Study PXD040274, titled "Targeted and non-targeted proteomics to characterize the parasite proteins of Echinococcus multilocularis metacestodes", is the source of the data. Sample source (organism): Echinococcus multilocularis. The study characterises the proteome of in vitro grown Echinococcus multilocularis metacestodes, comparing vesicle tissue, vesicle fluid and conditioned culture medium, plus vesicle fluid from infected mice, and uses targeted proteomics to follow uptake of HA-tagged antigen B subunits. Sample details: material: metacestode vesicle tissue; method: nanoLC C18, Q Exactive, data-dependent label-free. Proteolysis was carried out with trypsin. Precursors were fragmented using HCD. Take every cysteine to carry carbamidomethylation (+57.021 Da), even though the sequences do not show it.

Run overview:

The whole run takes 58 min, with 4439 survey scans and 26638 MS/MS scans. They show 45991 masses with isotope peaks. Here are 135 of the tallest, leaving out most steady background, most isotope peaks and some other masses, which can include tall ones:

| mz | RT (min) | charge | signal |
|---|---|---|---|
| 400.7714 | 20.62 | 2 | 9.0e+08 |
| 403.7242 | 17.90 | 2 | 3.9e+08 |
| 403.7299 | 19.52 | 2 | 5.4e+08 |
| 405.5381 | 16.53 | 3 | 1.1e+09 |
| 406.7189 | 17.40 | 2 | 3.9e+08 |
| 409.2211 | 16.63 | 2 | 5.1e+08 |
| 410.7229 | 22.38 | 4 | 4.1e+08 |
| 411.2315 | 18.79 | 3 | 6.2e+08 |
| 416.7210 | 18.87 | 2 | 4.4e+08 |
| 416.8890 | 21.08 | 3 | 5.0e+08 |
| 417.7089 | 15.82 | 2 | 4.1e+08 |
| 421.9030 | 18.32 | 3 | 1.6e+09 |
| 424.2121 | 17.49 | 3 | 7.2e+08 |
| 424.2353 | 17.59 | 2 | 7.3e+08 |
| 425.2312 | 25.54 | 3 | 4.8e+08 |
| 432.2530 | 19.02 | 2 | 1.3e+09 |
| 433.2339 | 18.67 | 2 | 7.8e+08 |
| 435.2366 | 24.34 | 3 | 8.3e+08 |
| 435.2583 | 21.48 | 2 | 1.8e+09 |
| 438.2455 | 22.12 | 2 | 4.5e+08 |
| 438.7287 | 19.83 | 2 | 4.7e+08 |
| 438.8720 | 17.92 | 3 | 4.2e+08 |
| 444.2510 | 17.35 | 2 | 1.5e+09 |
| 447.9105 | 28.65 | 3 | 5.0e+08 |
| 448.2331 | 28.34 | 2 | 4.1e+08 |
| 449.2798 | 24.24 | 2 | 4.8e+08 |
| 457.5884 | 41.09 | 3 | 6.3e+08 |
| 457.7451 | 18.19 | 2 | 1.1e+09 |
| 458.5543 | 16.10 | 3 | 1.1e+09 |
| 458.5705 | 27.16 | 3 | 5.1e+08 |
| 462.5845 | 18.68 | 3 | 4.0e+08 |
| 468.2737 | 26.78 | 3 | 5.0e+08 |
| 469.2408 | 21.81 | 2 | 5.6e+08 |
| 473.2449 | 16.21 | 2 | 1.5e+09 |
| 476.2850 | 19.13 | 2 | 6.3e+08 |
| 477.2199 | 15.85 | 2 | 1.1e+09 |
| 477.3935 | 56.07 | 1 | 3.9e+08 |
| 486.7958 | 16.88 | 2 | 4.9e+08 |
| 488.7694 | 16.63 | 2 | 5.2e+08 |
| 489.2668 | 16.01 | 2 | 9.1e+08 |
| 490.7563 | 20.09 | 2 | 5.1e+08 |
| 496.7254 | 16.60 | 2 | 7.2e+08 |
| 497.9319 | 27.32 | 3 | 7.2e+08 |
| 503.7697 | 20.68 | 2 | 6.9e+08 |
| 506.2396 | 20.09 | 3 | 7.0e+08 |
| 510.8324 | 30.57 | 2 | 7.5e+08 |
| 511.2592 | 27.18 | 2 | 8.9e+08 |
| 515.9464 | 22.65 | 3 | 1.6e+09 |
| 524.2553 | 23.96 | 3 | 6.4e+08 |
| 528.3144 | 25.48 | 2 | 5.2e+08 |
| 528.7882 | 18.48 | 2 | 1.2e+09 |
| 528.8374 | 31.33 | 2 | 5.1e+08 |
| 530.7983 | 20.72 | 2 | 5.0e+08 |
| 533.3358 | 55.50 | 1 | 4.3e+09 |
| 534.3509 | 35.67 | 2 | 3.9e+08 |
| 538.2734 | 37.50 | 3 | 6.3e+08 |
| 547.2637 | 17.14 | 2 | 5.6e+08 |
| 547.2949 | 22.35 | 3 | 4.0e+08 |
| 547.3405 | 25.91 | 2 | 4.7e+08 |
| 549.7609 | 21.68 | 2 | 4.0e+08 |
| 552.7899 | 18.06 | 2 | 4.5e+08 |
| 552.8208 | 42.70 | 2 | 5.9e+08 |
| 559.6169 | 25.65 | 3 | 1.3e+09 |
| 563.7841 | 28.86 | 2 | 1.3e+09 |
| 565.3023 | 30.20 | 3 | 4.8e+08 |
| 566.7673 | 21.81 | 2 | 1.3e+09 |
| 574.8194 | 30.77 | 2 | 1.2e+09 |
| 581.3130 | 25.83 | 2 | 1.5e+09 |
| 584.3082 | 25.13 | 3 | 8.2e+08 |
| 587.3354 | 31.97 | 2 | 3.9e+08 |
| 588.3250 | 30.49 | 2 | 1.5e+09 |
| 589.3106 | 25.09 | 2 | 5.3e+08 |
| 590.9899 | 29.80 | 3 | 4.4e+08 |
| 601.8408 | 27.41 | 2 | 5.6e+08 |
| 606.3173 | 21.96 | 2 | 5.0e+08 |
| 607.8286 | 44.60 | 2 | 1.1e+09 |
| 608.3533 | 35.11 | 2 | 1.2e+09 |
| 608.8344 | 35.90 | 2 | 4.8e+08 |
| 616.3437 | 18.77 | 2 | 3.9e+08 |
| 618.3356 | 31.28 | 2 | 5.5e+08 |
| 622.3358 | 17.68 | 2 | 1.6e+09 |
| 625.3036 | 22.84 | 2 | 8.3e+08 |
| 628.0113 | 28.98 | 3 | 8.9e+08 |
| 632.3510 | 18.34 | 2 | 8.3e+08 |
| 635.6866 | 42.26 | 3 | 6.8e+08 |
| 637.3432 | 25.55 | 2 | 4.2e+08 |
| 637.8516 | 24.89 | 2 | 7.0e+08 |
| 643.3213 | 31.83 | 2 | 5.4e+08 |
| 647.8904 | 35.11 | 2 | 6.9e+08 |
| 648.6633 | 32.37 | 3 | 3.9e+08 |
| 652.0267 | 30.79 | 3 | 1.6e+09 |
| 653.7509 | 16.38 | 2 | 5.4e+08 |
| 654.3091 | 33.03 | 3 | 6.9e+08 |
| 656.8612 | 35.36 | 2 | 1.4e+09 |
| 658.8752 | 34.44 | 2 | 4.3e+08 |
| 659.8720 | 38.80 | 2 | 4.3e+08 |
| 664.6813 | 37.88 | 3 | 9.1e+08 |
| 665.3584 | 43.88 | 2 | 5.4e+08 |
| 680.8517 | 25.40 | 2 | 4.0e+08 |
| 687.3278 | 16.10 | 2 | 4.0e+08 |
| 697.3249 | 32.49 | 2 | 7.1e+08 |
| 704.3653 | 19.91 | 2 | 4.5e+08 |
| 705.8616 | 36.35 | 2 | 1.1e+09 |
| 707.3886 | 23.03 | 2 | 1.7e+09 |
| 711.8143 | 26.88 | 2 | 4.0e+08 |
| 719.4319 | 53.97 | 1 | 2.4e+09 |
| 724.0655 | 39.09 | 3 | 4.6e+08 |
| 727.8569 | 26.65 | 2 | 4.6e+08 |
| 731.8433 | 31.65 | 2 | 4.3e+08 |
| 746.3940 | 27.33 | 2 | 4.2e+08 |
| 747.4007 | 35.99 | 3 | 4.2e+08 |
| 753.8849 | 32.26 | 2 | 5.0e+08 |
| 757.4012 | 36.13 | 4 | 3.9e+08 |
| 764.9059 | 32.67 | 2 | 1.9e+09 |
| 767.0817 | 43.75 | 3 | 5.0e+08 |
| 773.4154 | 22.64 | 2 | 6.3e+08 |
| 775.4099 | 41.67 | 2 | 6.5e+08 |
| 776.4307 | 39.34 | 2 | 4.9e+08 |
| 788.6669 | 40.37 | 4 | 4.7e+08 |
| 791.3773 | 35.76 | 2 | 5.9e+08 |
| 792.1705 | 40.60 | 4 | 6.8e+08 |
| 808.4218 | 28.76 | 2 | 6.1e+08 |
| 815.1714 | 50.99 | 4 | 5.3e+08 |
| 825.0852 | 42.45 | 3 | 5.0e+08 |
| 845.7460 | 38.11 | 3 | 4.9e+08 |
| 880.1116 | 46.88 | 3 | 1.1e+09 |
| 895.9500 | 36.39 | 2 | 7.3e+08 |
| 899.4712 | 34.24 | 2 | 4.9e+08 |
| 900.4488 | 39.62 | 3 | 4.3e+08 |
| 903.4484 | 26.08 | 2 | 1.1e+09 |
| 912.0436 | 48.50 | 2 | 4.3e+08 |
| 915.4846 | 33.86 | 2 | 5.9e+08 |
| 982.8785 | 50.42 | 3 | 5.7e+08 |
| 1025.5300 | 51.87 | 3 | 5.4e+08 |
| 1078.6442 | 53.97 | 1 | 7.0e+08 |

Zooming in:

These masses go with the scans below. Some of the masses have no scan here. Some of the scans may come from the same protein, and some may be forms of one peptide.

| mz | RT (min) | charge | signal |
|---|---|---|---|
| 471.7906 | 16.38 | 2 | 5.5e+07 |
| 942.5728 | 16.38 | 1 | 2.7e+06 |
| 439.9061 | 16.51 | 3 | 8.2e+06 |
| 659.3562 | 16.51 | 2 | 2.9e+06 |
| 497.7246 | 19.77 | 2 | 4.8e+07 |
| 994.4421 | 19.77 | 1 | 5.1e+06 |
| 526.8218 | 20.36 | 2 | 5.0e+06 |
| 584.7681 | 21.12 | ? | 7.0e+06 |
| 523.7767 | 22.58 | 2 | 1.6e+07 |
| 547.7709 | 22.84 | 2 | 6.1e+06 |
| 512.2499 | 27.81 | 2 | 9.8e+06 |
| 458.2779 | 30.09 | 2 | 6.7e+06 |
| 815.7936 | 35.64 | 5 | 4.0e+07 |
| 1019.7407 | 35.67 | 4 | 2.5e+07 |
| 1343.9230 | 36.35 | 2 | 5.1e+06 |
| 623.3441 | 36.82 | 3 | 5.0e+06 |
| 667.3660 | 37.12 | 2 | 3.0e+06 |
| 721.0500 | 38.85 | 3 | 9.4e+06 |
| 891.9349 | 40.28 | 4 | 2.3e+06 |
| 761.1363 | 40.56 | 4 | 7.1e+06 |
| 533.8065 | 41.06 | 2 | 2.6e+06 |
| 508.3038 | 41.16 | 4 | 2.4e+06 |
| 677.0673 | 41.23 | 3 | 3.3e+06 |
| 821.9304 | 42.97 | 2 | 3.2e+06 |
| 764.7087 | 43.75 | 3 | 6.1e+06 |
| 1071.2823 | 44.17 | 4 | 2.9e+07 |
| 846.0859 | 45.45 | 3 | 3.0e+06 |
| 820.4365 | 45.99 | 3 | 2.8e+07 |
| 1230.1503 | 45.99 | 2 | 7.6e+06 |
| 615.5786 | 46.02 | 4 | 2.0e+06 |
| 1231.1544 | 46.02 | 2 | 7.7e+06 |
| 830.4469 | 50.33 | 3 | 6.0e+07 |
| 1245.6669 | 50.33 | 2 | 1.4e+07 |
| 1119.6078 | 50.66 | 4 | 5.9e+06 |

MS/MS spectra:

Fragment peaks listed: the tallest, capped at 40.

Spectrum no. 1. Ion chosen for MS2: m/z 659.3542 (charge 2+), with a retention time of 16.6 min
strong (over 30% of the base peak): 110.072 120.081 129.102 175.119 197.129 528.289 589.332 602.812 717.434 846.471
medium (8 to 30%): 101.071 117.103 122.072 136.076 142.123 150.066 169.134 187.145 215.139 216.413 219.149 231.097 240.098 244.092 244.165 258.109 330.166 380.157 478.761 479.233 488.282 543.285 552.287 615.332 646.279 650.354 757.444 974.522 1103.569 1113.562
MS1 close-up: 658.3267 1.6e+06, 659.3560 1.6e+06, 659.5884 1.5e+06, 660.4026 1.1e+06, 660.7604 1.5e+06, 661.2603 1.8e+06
Putative peptide: LTEQEKTAIER, almost certain
Annotated peaks: 175.119 y1 | 488.282 y4 | 589.332 y5 | 846.471 y7 | 974.522 y8 | 1103.569 y9 | 552.287 y9(2+) | 602.812 y10(2+) | 215.139 b2 | 478.761 y8-H2O(2+) | 543.285 y9-H2O(2+) | 197.129 b2-H2O | 187.145 a2 | 650.354 p-H2O(2+) | 231.097 int. TE | 240.098 int. EQ-H2O | 258.109 int. EQ | 101.071 imm. Q

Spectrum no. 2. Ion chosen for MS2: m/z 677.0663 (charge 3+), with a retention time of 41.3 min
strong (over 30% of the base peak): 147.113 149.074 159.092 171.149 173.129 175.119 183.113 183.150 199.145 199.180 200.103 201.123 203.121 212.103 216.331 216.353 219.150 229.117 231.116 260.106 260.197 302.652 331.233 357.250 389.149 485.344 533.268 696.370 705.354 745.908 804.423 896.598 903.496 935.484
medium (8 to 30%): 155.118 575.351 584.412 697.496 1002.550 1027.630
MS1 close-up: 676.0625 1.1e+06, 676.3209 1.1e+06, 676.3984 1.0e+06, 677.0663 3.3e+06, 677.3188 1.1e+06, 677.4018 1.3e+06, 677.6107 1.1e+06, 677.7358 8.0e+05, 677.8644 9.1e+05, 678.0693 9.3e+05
Putative peptide: VTDKNFVVVMAQIVKPLK, almost certain
Annotated peaks: 147.113 y1 | 260.197 y2 | 357.250 y3 | 485.344 y4 | 584.412 y5 | 697.496 y6 | 896.598 y8 | 1027.630 y9 | 201.123 b2 | 705.354 b6 | 804.423 b7 | 903.496 b8 | 183.113 b2-H2O | 173.129 a2 | 171.149 int. VV-CO | 199.145 int. VV | 200.103 int. AQ | 203.121 int. VM-CO | 231.116 int. VM

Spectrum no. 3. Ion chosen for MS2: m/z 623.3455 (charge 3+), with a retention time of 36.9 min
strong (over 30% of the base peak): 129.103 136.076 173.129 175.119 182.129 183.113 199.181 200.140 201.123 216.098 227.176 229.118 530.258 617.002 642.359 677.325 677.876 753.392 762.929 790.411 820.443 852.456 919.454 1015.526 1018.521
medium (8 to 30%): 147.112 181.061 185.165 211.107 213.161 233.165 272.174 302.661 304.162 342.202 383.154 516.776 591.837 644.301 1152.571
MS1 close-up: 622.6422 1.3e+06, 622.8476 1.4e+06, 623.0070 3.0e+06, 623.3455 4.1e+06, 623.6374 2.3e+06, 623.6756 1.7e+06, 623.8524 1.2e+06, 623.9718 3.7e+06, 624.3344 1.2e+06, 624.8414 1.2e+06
Putative peptide: QVDGLATGLEEVINRPR as its M+1 isotope, more likely than not or Q(+0.98)VDGLATGLEEVINRPR, less likely
A deamidated peptide is hard to tell from a heavier isotope of the unmodified one.
Annotated peaks (best match): 175.119 y1 | 272.174 y2 | 591.837 y10(2+) | 642.359 y11(2+) | 677.876 y12(2+) | 762.929 y14(2+) | 820.443 y15(2+) | 211.107 b2-NH3 | 383.154 b4-NH3 | 200.140 a2 | 617.002 p-H2O(3+) | 342.202 int. EVI

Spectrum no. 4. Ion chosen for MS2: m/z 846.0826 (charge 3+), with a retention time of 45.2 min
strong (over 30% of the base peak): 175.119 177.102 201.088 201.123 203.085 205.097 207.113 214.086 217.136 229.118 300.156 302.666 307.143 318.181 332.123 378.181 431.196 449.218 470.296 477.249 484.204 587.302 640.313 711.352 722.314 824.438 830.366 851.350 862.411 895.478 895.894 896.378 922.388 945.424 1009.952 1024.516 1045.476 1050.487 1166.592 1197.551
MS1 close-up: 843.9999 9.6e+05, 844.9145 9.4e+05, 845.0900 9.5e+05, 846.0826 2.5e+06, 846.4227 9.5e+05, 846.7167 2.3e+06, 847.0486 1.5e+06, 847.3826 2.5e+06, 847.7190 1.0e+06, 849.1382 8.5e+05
Putative peptide: DKELTPEEQ(+0.98)WIAAEAIAYGCIK, about even or DKELTPEEQWIAAEAIAYGCIK as its M+1 isotope, less likely
A deamidated peptide is hard to tell from a heavier isotope of the unmodified one.
Annotated peaks (best match): 477.249 y4 | 640.313 y5 | 711.352 y6 | 824.438 y7 | 895.478 y8 | 1024.516 y9 | 1166.592 y11 | 587.302 b5 | 1050.487 b19-NH3(2+)

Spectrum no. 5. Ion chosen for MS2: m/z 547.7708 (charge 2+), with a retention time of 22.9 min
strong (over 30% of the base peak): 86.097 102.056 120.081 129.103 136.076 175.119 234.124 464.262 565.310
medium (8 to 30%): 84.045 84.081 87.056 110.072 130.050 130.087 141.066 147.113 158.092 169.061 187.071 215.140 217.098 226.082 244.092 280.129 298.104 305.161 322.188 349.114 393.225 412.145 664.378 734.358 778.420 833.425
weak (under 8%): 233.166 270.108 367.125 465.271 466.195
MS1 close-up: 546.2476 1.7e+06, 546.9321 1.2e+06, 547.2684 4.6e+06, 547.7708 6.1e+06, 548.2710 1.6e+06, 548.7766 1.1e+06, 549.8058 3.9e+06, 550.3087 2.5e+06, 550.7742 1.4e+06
Putative peptide: NFVEEEVTK, highly likely
Annotated peaks: 147.113 y1 | 734.358 y6 | 833.425 y7 | 129.103 y1-H2O | 130.087 y1-NH3 | 87.056 a1 | 234.124 a2 | 84.045 imm. E-H2O | 84.081 imm. K-NH3 | 102.056 imm. E | 120.081 imm. F

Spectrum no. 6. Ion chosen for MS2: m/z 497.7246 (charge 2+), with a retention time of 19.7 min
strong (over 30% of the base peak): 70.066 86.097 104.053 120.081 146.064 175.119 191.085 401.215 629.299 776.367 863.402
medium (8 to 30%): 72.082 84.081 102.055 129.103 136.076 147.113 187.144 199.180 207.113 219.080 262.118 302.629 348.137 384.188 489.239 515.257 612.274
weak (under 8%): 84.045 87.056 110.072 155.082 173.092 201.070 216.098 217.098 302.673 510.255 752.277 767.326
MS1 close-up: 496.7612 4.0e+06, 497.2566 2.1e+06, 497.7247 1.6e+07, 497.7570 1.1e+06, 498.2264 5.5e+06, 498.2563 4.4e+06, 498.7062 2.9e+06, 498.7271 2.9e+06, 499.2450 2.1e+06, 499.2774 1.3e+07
Putative peptide: MSFNNPER, almost certain
Annotated peaks: 175.119 y1 | 401.215 y3 | 515.257 y4 | 629.299 y5 | 776.367 y6 | 863.402 y7 | 219.080 b2 | 384.188 y3-NH3 | 612.274 y5-NH3 | 201.070 b2-H2O | 348.137 b3-H2O | 191.085 a2 | 262.118 int. FN | 70.066 imm. P | 84.045 imm. E-H2O | 87.056 imm. N | 102.055 imm. E | 104.053 imm. M | 120.081 imm. F

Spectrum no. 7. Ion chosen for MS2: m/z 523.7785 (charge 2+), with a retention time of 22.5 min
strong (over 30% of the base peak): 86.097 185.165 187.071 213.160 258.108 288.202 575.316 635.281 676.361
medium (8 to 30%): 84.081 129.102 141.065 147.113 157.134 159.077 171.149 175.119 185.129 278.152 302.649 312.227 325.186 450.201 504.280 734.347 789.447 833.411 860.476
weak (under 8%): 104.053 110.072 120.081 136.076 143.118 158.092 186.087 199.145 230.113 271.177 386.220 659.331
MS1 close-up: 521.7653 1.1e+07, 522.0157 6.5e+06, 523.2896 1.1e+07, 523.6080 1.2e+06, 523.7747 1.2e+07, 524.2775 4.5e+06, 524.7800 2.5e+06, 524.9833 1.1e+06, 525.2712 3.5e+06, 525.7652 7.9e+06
Putative peptide: ADALTASELR, almost certain
Annotated peaks: 175.119 y1 | 288.202 y2 | 504.280 y4 | 575.316 y5 | 676.361 y6 | 789.447 y7 | 860.476 y8 | 187.071 b2 | 258.108 b3 | 158.092 y1-NH3 | 271.177 y2-NH3 | 659.331 y6-NH3 | 386.220 y7-H2O(2+) | 159.077 a2 | 230.113 a3 | 157.134 int. AL-CO | 185.129 int. AL | 86.097 imm. L/I
Probable co-eluting peptide: VLVVGQGDMK (2+, m/z 523.29): 147.113 y1 | 213.160 b2 | 278.152 y2 | 312.227 b3 | 450.201 y4 | 635.281 y6 | 734.347 y7

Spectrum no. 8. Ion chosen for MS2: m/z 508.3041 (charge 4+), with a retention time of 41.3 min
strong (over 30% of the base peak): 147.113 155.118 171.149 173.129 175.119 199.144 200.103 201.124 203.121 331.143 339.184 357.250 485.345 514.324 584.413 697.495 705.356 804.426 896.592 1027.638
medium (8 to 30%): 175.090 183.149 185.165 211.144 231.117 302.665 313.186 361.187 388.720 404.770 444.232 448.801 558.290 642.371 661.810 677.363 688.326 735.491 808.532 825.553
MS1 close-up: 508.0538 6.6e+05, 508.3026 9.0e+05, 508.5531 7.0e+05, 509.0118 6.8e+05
Putative peptide: VTDKNFVVVMAQIVKPLK as its M+1 isotope, almost certain
Annotated peaks: 147.113 y1 | 357.250 y3 | 485.345 y4 | 584.413 y5 | 697.495 y6 | 825.553 y7 | 896.592 y8 | 448.801 y8(2+) | 1027.638 y9 | 514.324 y9(2+) | 201.124 b2 | 558.290 b5 | 705.356 b6 | 804.426 b7 | 808.532 y7-NH3 | 404.770 y7-NH3(2+) | 688.326 b6-NH3 | 173.129 a2 | 677.363 a6 | 171.149 int. VV-CO | 183.149 int. PL-CO | 199.144 int. VV | 200.103 int. AQ | 203.121 int. VM-CO | 211.144 int. PL | 231.117 int. VM | 313.186 int. AQI | 331.143 int. MAQ | 361.187 int. NFV

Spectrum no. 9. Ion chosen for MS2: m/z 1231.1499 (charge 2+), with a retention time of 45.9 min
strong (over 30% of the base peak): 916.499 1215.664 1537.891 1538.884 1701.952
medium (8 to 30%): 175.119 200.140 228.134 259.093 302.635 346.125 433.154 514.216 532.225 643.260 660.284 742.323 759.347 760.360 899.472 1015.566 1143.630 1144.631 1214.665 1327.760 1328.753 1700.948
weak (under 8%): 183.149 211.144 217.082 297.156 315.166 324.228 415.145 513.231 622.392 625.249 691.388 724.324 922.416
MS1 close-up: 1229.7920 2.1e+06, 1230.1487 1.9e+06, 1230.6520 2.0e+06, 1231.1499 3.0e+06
Putative peptide: NLSSEEVYPILAQVPQFQQLR as its M+2 isotope, almost certain
Annotated peaks: 175.119 y1 | 691.388 y5 | 916.499 y7 | 1015.566 y8 | 1143.630 y9 | 1214.665 y10 | 1327.760 y11 | 1537.891 y13 | 1700.948 y14 | 228.134 b2 | 315.166 b3 | 660.284 b6 | 759.347 b7 | 922.416 b8 | 899.472 y7-NH3 | 297.156 b3-H2O | 513.231 b5-H2O | 514.216 b5-NH3 | 643.260 b6-NH3 | 742.323 b7-NH3 | 200.140 a2 | 183.149 int. PI-CO | 211.144 int. PI | 217.082 int. SE | 259.093 int. EE | 324.228 int. PIL | 346.125 int. SEE | 433.154 int. SSEE | 622.392 int. PILAQV | 1144.631 y9 iso1 | 1215.664 y10 iso1 | 1328.753 y11 iso1 | 1538.884 y13 iso1 | 1701.952 y14 iso1

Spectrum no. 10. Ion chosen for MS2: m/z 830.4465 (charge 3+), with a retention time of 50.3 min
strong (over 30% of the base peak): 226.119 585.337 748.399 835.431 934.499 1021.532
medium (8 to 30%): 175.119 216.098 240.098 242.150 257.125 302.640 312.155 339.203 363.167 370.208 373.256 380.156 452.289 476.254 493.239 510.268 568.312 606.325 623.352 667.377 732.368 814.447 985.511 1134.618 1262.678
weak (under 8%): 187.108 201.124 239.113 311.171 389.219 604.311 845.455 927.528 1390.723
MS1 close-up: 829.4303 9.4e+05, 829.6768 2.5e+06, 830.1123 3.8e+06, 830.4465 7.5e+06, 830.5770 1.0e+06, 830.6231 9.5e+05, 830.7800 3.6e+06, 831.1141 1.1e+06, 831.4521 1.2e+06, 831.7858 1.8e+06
Putative peptide: GNPQLLSQFIQQLSVSYPDVVR as its M+1 isotope, almost certain
Annotated peaks: 175.119 y1 | 373.256 y3 | 585.337 y5 | 748.399 y6 | 835.431 y7 | 934.499 y8 | 1021.532 y9 | 1134.618 y10 | 1262.678 y11 | 1390.723 y12 | 510.268 b5 | 623.352 b6 | 985.511 b9 | 568.312 y5-NH3 | 380.156 b4-NH3 | 493.239 b5-NH3 | 606.325 b6-NH3 | 187.108 int. SV | 201.124 int. LS | 216.098 int. SQ | 226.119 int. PQ | 242.150 int. QL | 257.125 int. QQ | 312.155 int. PDV | 339.203 int. PQL | 363.167 int. SQF | 370.208 int. IQQ | 389.219 int. QFI | 452.289 int. PQLL | 476.254 int. LSQF | 667.377 int. PQLLSQ

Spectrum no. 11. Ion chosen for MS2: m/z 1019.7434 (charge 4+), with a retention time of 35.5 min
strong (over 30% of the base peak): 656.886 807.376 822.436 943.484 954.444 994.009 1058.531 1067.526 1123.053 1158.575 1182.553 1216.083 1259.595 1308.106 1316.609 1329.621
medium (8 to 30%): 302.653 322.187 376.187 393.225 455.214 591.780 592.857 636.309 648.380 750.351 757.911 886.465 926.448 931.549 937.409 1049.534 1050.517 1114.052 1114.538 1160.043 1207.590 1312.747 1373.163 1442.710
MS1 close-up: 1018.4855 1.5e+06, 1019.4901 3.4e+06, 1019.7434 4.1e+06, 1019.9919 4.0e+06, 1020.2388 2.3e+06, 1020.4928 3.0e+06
Putative peptide: AIHANENGFLDFINSDAEETNQESDQPRPPAQHIIR as its M+2 isotope, almost certain
Annotated peaks: 931.549 y8 | 592.857 y10(2+) | 1312.747 y11 | 656.886 y11(2+) | 757.911 y13(2+) | 822.436 y14(2+) | 886.465 y15(2+) | 943.484 y16(2+) | 994.009 y17(2+) | 1058.531 y18(2+) | 1123.053 y19(2+) | 1158.575 y20(2+) | 1216.083 y21(2+) | 1259.595 y22(2+) | 1316.609 y23(2+) | 1373.163 y24(2+) | 322.187 b3 | 393.225 b4 | 636.309 b6 | 750.351 b7 | 807.376 b8 | 954.444 b9 | 1067.526 b10 | 1182.553 b11 | 591.780 b11(2+) | 1329.621 b12 | 1442.710 b13 | 1114.052 y19-H2O(2+) | 1114.538 y19-NH3(2+) | 1308.106 y23-NH3(2+) | 937.409 b9-NH3 | 926.448 a9 | 376.187 int. FLD

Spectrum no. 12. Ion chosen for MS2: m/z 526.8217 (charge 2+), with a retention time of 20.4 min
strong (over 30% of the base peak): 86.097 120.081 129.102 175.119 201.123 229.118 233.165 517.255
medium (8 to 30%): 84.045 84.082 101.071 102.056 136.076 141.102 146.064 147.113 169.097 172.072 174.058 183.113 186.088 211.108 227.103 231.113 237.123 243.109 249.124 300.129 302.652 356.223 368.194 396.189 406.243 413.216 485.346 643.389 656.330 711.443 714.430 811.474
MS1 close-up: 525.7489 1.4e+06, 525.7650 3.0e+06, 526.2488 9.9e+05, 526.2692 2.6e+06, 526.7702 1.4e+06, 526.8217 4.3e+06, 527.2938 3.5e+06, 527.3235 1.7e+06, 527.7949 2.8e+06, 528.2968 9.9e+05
Putative peptide: EVLPEPIKK, almost certain
Annotated peaks: 147.113 y1 | 485.346 y4 | 711.443 y6 | 356.223 y6(2+) | 229.118 b2 | 129.102 y1-H2O | 211.108 b2-H2O | 102.056 a1 | 201.123 a2 | 84.045 imm. E-H2O | 84.082 imm. K-NH3 | 86.097 imm. L/I

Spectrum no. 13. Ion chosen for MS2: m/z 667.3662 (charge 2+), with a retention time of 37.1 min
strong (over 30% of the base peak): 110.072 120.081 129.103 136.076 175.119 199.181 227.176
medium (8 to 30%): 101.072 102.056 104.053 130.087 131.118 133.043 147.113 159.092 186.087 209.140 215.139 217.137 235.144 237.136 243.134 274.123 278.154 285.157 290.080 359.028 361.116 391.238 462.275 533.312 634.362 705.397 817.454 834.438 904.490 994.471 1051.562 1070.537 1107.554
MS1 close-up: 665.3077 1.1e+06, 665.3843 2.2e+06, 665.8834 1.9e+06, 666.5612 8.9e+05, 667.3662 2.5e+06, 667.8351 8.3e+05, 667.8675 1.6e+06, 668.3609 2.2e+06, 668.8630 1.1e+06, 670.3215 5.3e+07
Putative peptide: ILLCEATAAIMK, almost certain
Annotated peaks: 147.113 y1 | 278.154 y2 | 391.238 y3 | 462.275 y4 | 533.312 y5 | 634.362 y6 | 705.397 y7 | 834.438 y8 | 994.471 y9 | 1107.554 y10 | 227.176 b2 | 129.103 y1-H2O | 130.087 y1-NH3 | 199.181 a2 | 274.123 int. LC | 290.080 int. CE | 361.116 int. CEA | 102.056 imm. E | 104.053 imm. M | 133.043 imm. C(cam)

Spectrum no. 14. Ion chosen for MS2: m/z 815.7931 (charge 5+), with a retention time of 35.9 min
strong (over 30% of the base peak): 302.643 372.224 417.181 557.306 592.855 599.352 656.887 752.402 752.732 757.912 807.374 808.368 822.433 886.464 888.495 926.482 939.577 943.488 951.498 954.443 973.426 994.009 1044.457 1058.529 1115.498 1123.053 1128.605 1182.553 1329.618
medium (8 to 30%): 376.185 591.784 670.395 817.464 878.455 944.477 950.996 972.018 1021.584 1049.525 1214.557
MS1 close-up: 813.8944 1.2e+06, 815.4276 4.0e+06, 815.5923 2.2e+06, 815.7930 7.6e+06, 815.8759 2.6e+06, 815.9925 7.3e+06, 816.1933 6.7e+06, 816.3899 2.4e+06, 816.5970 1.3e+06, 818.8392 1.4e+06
Putative peptide: AIHANENGFLDFINSDAEETNQESDQPRPPAQHIIR as its M+1 isotope, highly likely
Annotated peaks: 592.855 y10(2+) | 656.887 y11(2+) | 757.912 y13(2+) | 822.433 y14(2+) | 886.464 y15(2+) | 943.488 y16(2+) | 994.009 y17(2+) | 1058.529 y18(2+) | 1123.053 y19(2+) | 807.374 b8 | 954.443 b9 | 1182.553 b11 | 591.784 b11(2+) | 1329.618 b12 | 817.464 y7-NH3 | 1049.525 b10-H2O | 376.185 int. FLD

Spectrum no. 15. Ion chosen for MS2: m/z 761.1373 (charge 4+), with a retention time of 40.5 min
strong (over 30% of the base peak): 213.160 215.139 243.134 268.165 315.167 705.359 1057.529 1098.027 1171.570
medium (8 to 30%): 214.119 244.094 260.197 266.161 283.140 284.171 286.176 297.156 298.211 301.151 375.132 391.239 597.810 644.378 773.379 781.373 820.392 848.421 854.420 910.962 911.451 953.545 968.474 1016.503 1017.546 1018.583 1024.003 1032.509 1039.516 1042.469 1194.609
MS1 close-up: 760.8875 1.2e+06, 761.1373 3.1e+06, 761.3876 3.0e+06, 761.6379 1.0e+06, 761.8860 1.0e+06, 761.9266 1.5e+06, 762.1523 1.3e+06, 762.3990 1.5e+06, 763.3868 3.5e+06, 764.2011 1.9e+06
Putative peptide: ATLVNSLFMQDLYKDREPVDANEMIK as its M+1 isotope, highly likely
Annotated peaks: 260.197 y2 | 391.239 y3 | 705.359 y6 | 820.392 y7 | 1016.503 y9 | 854.420 y14(2+) | 910.962 y15(2+) | 968.474 y16(2+) | 1032.509 y17(2+) | 1098.027 y18(2+) | 1171.570 y19(2+) | 781.373 y19(3+) | 286.176 b3 | 1024.003 y17-NH3(2+) | 268.165 b3-H2O | 213.160 int. LV | 214.119 int. VN | 215.139 int. TL | 244.094 int. QD | 283.140 int. VNS-H2O | 297.156 int. NSL-H2O | 301.151 int. VNS | 315.167 int. NSL | 375.132 int. MQD

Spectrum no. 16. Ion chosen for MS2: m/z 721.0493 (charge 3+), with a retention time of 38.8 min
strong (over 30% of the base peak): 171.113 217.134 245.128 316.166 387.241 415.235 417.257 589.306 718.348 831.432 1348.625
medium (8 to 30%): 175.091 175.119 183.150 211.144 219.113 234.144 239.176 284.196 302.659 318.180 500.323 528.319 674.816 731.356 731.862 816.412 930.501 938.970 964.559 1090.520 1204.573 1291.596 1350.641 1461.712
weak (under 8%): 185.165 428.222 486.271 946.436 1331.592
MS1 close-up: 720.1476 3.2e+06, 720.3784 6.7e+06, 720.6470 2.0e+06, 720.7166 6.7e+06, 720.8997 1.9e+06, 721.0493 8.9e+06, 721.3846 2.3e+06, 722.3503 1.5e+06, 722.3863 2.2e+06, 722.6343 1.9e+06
Putative peptide: AVLPFAVIGSNCVIEGDGGKR as its M+2 isotope, almost certain
Annotated peaks: 175.119 y1 | 417.257 y4 | 589.306 y6 | 718.348 y7 | 831.432 y8 | 930.501 y9 | 1204.573 y11 | 1291.596 y12 | 1348.625 y13 | 674.816 y13(2+) | 1461.712 y14 | 731.356 y14(2+) | 816.412 y16(2+) | 171.113 b2 | 284.196 b3 | 528.319 b5 | 1331.592 y13-NH3 | 500.323 a5 | 183.150 int. LP-CO | 211.144 int. LP | 217.134 int. PF-CO | 219.113 int. FA | 245.128 int. PF | 316.166 int. PFA | 318.180 int. FAV | 415.235 int. PFAV | 731.862 y14(2+) iso1

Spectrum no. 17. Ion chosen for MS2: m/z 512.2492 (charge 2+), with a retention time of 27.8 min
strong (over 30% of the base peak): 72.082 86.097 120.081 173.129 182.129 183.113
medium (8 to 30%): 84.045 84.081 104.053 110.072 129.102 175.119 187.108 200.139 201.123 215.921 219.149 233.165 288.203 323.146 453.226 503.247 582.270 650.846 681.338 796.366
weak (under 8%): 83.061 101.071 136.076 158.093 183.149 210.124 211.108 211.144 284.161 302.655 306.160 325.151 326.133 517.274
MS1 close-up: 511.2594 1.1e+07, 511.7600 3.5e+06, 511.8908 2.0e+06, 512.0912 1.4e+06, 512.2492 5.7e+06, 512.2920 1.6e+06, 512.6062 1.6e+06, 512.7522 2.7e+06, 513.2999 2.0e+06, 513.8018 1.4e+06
Putative peptide: QVDVEFMR, almost certain
Annotated peaks: 175.119 y1 | 306.160 y2 | 453.226 y3 | 582.270 y4 | 681.338 y5 | 796.366 y6 | 158.093 y1-NH3 | 210.124 b2-H2O | 211.108 b2-NH3 | 325.151 b3-H2O | 326.133 b3-NH3 | 101.071 a1 | 200.139 a2 | 503.247 p-H2O(2+) | 72.082 imm. V | 84.045 imm. E-H2O | 104.053 imm. M | 120.081 imm. F

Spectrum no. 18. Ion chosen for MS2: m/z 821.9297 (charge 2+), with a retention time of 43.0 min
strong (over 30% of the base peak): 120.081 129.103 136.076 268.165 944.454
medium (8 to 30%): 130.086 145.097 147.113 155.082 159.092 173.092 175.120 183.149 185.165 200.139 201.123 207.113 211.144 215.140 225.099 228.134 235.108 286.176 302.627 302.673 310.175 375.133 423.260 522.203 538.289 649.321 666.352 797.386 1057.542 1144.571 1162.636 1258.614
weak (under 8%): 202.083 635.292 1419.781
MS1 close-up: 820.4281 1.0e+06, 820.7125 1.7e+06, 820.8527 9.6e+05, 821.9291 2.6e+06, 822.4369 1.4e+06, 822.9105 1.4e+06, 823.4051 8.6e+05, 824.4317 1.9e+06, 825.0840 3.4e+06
Putative peptide: ATLVNSLFMQDLYK, almost certain
Annotated peaks: 147.113 y1 | 310.175 y2 | 423.260 y3 | 538.289 y4 | 666.352 y5 | 797.386 y6 | 944.454 y7 | 1057.542 y8 | 1144.571 y9 | 1258.614 y10 | 173.092 b2 | 286.176 b3 | 129.103 y1-H2O | 130.086 y1-NH3 | 649.321 y5-NH3 | 155.082 b2-H2O | 268.165 b3-H2O | 145.097 a2 | 201.123 int. SL | 202.083 int. NS | 215.140 int. TL | 375.133 int. MQD | 522.203 int. FMQD | 120.081 imm. F | 136.076 imm. Y

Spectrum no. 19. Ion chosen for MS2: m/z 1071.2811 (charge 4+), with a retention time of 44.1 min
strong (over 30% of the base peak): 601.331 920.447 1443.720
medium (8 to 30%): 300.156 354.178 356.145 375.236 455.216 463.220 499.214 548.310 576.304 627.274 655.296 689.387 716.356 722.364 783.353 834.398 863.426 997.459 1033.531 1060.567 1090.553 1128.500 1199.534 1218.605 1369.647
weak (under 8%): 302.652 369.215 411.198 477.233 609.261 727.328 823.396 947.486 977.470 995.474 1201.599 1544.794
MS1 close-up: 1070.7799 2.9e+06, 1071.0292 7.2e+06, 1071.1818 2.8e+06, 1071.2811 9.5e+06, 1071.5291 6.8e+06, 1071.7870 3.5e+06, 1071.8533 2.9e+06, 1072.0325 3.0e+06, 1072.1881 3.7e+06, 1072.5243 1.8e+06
Putative peptide: AVEYLISGNLPEEVAEQPASQDQPVATPQQGIGFDPESLR as its M+2 isotope, more likely than not
Annotated peaks: 375.236 y3 | 601.331 y5 | 716.356 y6 | 863.426 y7 | 920.447 y8 | 1033.531 y9 | 1090.553 y10 | 1218.605 y11 | 1443.720 y13 | 722.364 y13(2+) | 300.156 b3 | 463.220 b4 | 576.304 b5 | 689.387 b6 | 947.486 b9 | 1060.567 b10 | 548.310 a5 | 354.178 int. PQQ | 356.145 int. PEE | 369.215 int. PVAT | 411.198 int. PQQG | 455.216 int. PEEV | 499.214 int. PASQD | 627.274 int. PASQDQ | 655.296 int. PEEVAE

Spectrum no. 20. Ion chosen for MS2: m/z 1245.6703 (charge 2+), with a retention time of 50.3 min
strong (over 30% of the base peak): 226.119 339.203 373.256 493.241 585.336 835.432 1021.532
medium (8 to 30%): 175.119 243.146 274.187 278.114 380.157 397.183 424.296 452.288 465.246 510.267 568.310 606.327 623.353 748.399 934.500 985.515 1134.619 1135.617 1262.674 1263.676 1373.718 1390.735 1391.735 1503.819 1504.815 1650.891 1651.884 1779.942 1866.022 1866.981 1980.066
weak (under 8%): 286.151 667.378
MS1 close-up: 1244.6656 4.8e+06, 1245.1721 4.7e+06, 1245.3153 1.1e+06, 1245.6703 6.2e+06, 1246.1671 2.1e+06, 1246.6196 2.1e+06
Putative peptide: GNPQLLSQFIQQLSVSYPDVVR as its M+2 isotope, highly likely
Annotated peaks: 175.119 y1 | 274.187 y2 | 373.256 y3 | 585.336 y5 | 748.399 y6 | 835.432 y7 | 934.500 y8 | 1021.532 y9 | 1134.619 y10 | 1262.674 y11 | 1390.735 y12 | 1503.819 y13 | 1650.891 y14 | 397.183 b4 | 510.267 b5 | 623.353 b6 | 985.515 b9 | 568.310 y5-NH3 | 1373.718 y12-NH3 | 380.157 b4-NH3 | 493.241 b5-NH3 | 606.327 b6-NH3 | 226.119 int. PQ | 339.203 int. PQL | 452.288 int. PQLL | 667.378 int. PQLLSQ | 1135.617 y10 iso1 | 1263.676 y11 iso1 | 1391.735 y12 iso1 | 1504.815 y13 iso1 | 1651.884 y14 iso1

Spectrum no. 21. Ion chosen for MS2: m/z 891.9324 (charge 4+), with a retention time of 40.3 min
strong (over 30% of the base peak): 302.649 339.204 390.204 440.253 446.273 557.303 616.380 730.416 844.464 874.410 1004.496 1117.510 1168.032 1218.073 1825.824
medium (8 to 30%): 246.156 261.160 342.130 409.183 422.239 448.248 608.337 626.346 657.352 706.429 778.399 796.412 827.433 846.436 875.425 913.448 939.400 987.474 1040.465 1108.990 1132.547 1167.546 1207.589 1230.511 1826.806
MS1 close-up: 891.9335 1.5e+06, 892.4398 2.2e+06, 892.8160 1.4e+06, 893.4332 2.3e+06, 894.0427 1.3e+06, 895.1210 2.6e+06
Putative peptide: AFPQLTSVSTVVTPSSHPNFGDYQCNNGLSLAR, highly likely
Annotated peaks: 246.156 y2 | 446.273 y4 | 616.380 y6 | 730.416 y7 | 1004.496 y9 | 1132.547 y10 | 1825.824 y16 | 1117.510 y20(2+) | 1168.032 y21(2+) | 557.303 b5 | 844.464 b8 | 987.474 y9-NH3 | 1108.990 y20-NH3(2+) | 827.433 b8-NH3 | 339.204 int. PQL | 409.183 int. PSSH | 440.253 int. PQLT

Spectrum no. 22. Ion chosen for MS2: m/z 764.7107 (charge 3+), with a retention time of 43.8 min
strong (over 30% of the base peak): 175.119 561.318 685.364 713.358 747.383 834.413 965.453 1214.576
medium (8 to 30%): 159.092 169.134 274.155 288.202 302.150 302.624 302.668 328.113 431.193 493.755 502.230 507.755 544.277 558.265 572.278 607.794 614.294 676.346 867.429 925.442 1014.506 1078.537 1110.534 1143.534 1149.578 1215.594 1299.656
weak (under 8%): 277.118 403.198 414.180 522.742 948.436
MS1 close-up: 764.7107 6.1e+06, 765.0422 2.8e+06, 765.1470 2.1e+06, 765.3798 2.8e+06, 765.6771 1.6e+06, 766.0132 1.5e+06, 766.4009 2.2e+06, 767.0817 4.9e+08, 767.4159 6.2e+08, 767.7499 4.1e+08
Putative peptide: VDRENVPGFEALMSADCLLR, almost certain
Annotated peaks: 175.119 y1 | 288.202 y2 | 561.318 y4 | 676.346 y5 | 747.383 y6 | 834.413 y7 | 965.453 y8 | 1078.537 y9 | 1149.578 y10 | 614.294 b5 | 713.358 b6 | 867.429 b8 | 1014.506 b9 | 507.755 b9(2+) | 1143.534 b10 | 572.278 b10(2+) | 1214.576 b11 | 607.794 b11(2+) | 948.436 y8-NH3 | 685.364 a6 | 277.118 int. FE | 302.150 int. PGF | 403.198 int. ALMS | 431.193 int. PGFE | 502.230 int. DCLL

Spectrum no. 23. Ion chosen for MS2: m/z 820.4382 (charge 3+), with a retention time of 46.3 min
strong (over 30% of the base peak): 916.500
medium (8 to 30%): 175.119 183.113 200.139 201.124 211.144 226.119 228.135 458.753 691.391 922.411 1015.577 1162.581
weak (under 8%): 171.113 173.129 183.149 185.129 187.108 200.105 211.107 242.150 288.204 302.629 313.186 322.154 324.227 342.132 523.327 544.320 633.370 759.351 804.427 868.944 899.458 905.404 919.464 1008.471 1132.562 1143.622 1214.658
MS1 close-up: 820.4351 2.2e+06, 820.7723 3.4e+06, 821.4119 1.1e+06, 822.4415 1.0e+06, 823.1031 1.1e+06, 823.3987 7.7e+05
Putative peptide: NLSSEEVYPILAQVPQFQQLR, almost certain
Annotated peaks: 175.119 y1 | 288.204 y2 | 544.320 y4 | 691.391 y5 | 916.500 y7 | 458.753 y7(2+) | 1015.577 y8 | 1143.622 y9 | 1214.658 y10 | 228.135 b2 | 759.351 b7 | 922.411 b8 | 1132.562 b10 | 211.107 b2-NH3 | 200.139 a2 | 173.129 int. LS-CO | 183.113 int. LS-H2O | 183.149 int. PI-CO | 185.129 int. LA | 200.105 int. AQ | 201.124 int. LS | 211.144 int. PI | 226.119 int. PQ | 242.150 int. QL | 313.186 int. LAQ | 324.227 int. PIL | 523.327 int. PILAQ

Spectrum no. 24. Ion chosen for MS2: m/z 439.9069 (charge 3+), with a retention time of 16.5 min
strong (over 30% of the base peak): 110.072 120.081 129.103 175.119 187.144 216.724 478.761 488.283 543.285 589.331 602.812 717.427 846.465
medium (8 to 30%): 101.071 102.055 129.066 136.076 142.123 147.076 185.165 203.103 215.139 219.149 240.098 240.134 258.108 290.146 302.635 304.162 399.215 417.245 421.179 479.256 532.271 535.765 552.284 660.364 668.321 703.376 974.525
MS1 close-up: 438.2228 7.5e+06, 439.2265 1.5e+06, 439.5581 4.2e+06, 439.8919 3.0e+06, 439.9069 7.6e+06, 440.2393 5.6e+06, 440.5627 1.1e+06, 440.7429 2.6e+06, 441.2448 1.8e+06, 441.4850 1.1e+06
The same neutral mass as scan 1, at another charge and at about the same time. Shared peaks include scan 1's b2, y1, y4, y5, y7, y8, y9(2+) and y10(2+).
Putative peptide: LTEQEKTAIER, almost certain
Annotated peaks: 175.119 y1 | 304.162 y2 | 417.245 y3 | 488.283 y4 | 589.331 y5 | 717.427 y6 | 846.465 y7 | 974.525 y8 | 552.284 y9(2+) | 602.812 y10(2+) | 215.139 b2 | 478.761 y8-H2O(2+) | 479.256 y8-NH3(2+) | 543.285 y9-H2O(2+) | 187.144 a2 | 240.098 int. EQ-H2O | 258.108 int. EQ | 101.071 imm. Q | 102.055 imm. E

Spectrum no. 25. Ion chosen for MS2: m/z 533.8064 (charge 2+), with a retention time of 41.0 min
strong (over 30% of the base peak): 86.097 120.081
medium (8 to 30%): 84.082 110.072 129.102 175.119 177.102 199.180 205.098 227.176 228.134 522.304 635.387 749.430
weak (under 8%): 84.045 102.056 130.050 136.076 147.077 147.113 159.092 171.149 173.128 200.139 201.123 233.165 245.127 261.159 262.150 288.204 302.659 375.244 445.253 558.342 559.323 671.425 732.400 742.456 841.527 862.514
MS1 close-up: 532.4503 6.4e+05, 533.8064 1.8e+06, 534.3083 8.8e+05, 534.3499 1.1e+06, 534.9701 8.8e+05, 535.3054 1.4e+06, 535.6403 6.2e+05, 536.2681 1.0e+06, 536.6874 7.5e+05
Putative peptide: GFINIFISR, almost certain
Annotated peaks: 175.119 y1 | 262.150 y2 | 522.304 y4 | 635.387 y5 | 749.430 y6 | 862.514 y7 | 205.098 b2 | 245.127 y2-NH3 | 732.400 y6-NH3 | 177.102 a2 | 173.128 int. IS-CO | 200.139 int. IN-CO | 201.123 int. IS | 228.134 int. IN | 233.165 int. FI-CO | 261.159 int. FI | 86.097 imm. L/I | 120.081 imm. F

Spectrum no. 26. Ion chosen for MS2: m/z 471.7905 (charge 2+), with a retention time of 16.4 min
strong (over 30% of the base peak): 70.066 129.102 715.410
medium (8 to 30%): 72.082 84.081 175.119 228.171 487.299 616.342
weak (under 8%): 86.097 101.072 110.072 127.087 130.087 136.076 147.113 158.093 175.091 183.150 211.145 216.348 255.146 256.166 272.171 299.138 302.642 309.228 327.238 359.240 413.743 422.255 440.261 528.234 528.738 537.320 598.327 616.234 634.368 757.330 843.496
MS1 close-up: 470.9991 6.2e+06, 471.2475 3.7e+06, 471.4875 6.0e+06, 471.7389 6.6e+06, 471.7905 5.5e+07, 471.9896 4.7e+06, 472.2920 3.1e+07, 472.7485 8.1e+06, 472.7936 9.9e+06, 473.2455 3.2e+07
Putative peptide: VKVEQALR, almost certain
Annotated peaks: 175.119 y1 | 359.240 y3 | 487.299 y4 | 616.342 y5 | 715.410 y6 | 422.255 y7(2+) | 228.171 b2 | 327.238 b3 | 158.093 y1-NH3 | 598.327 y5-H2O | 413.743 y7-NH3(2+) | 211.145 b2-NH3 | 309.228 b3-H2O | 72.082 imm. V | 84.081 imm. K-NH3 | 86.097 imm. L/I | 101.072 imm. Q

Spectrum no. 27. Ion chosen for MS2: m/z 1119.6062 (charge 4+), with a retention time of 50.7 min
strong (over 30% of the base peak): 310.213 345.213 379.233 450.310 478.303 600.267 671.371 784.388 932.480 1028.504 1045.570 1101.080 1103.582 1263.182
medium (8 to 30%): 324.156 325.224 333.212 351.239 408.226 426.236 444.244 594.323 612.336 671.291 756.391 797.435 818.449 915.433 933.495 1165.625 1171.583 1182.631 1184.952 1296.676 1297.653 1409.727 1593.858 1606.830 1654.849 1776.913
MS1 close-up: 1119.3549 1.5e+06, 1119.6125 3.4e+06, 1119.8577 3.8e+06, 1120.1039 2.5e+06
Putative peptide: unknown

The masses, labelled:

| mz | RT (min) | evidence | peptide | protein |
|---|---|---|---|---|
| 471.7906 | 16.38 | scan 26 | VKVEQALR | UV excision repair protein RAD23 (A0A068XXQ2) |
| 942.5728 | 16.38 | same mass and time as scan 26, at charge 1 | VKVEQALR | UV excision repair protein RAD23 (A0A068XXQ2) |
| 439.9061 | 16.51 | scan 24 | LTEQEKTAIER | UV excision repair protein RAD23 (A0A068XXQ2) |
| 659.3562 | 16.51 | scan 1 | LTEQEKTAIER | UV excision repair protein RAD23 (A0A068XXQ2) |
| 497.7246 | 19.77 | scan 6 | MSFNNPER | UV excision repair protein RAD23 (A0A068XXQ2) |
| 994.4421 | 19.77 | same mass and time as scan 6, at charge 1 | MSFNNPER | UV excision repair protein RAD23 (A0A068XXQ2) |
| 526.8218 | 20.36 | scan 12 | EVLPEPIKK | UV excision repair protein RAD23 (A0A068XXQ2) |
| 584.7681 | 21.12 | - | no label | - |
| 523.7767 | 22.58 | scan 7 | ADALTASELR | Septin 4 (A0A087W162) |
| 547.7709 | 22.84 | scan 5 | NFVEEEVTK | arginine--tRNA ligase (A0A068XVN0) |
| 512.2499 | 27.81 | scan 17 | QVDVEFMR | Septin 4 (A0A087W162) |
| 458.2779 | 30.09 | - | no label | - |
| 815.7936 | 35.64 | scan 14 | AIHANENGFLDFINSDAEETNQESDQPRPPAQHIIR as its M+1 isotope | UV excision repair protein RAD23 (A0A068XXQ2) |
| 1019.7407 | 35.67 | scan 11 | AIHANENGFLDFINSDAEETNQESDQPRPPAQHIIR as its M+2 isotope | UV excision repair protein RAD23 (A0A068XXQ2) |
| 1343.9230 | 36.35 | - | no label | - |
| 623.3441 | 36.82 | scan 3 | QVDGLATGLEEVINRPR as its M+1 isotope (uncertain) | arginine--tRNA ligase (A0A068XVN0) |
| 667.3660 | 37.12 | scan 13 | ILLCEATAAIMK | arginine--tRNA ligase (A0A068XVN0) |
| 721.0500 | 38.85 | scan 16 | AVLPFAVIGSNCVIEGDGGKR as its M+2 isotope | Septin 4 (A0A087W162) |
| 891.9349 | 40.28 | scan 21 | AFPQLTSVSTVVTPSSHPNFGDYQCNNGLSLAR | arginine--tRNA ligase (A0A068XVN0) |
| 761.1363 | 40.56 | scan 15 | ATLVNSLFMQDLYKDREPVDANEMIK as its M+1 isotope | Septin 4 (A0A087W162) |
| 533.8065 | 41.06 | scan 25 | GFINIFISR | arginine--tRNA ligase (A0A068XVN0) |
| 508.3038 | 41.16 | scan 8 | VTDKNFVVVMAQIVKPLK as its M+1 isotope | UV excision repair protein RAD23 (A0A068XXQ2) |
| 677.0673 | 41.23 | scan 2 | VTDKNFVVVMAQIVKPLK | UV excision repair protein RAD23 (A0A068XXQ2) |
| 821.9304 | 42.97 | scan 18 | ATLVNSLFMQDLYK | Septin 4 (A0A087W162) |
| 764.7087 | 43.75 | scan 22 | VDRENVPGFEALMSADCLLR | Septin 4 (A0A087W162) |
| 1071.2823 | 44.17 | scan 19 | AVEYLISGNLPEEVAEQPASQDQPVATPQQGIGFDPESLR as its M+2 isotope (uncertain) | UV excision repair protein RAD23 (A0A068XXQ2), if the peptide is right |
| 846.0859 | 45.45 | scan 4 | DKELTPEEQ(+0.98)WIAAEAIAYGCIK (uncertain) | arginine--tRNA ligase (A0A068XVN0) |
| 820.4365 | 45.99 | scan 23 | NLSSEEVYPILAQVPQFQQLR | UV excision repair protein RAD23 (A0A068XXQ2) |
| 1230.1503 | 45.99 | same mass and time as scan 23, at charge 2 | NLSSEEVYPILAQVPQFQQLR | UV excision repair protein RAD23 (A0A068XXQ2) |
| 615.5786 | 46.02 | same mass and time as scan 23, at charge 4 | NLSSEEVYPILAQVPQFQQLR | UV excision repair protein RAD23 (A0A068XXQ2) |
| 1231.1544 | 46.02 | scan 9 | NLSSEEVYPILAQVPQFQQLR as its M+2 isotope | UV excision repair protein RAD23 (A0A068XXQ2) |
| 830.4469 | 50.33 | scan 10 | GNPQLLSQFIQQLSVSYPDVVR as its M+1 isotope | UV excision repair protein RAD23 (A0A068XXQ2) |
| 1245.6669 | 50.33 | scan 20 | GNPQLLSQFIQQLSVSYPDVVR as its M+2 isotope | UV excision repair protein RAD23 (A0A068XXQ2) |
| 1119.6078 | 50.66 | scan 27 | no label | - |

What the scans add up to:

- Scans 1, 2, 6, 8, 9, 10, 11, 12, 14, 20, 23, 24 and 26: 8 peptides of UV excision repair protein RAD23 (EmuJ_000444000, A0A068XXQ2). These scans cover residues 63-89, 154-169, 210-230 and 234-302 of its 340 residues. Scan 19 may belong here too.
- Scans 3, 4, 5, 13, 21 and 25: 6 peptides of arginine--tRNA ligase (EmuJ_000348100, A0A068XVN0). These scans cover residues 22-38, 92-124, 161-178, 485-506 and 635-646 of its 660 residues.
- Scans 7, 15, 16, 17, 18 and 22: 6 peptides of Septin 4 (EmuJ_000220300, A0A087W162). These scans cover residues 108-133, 219-226, 241-250, 290-310 and 383-402 of its 515 residues.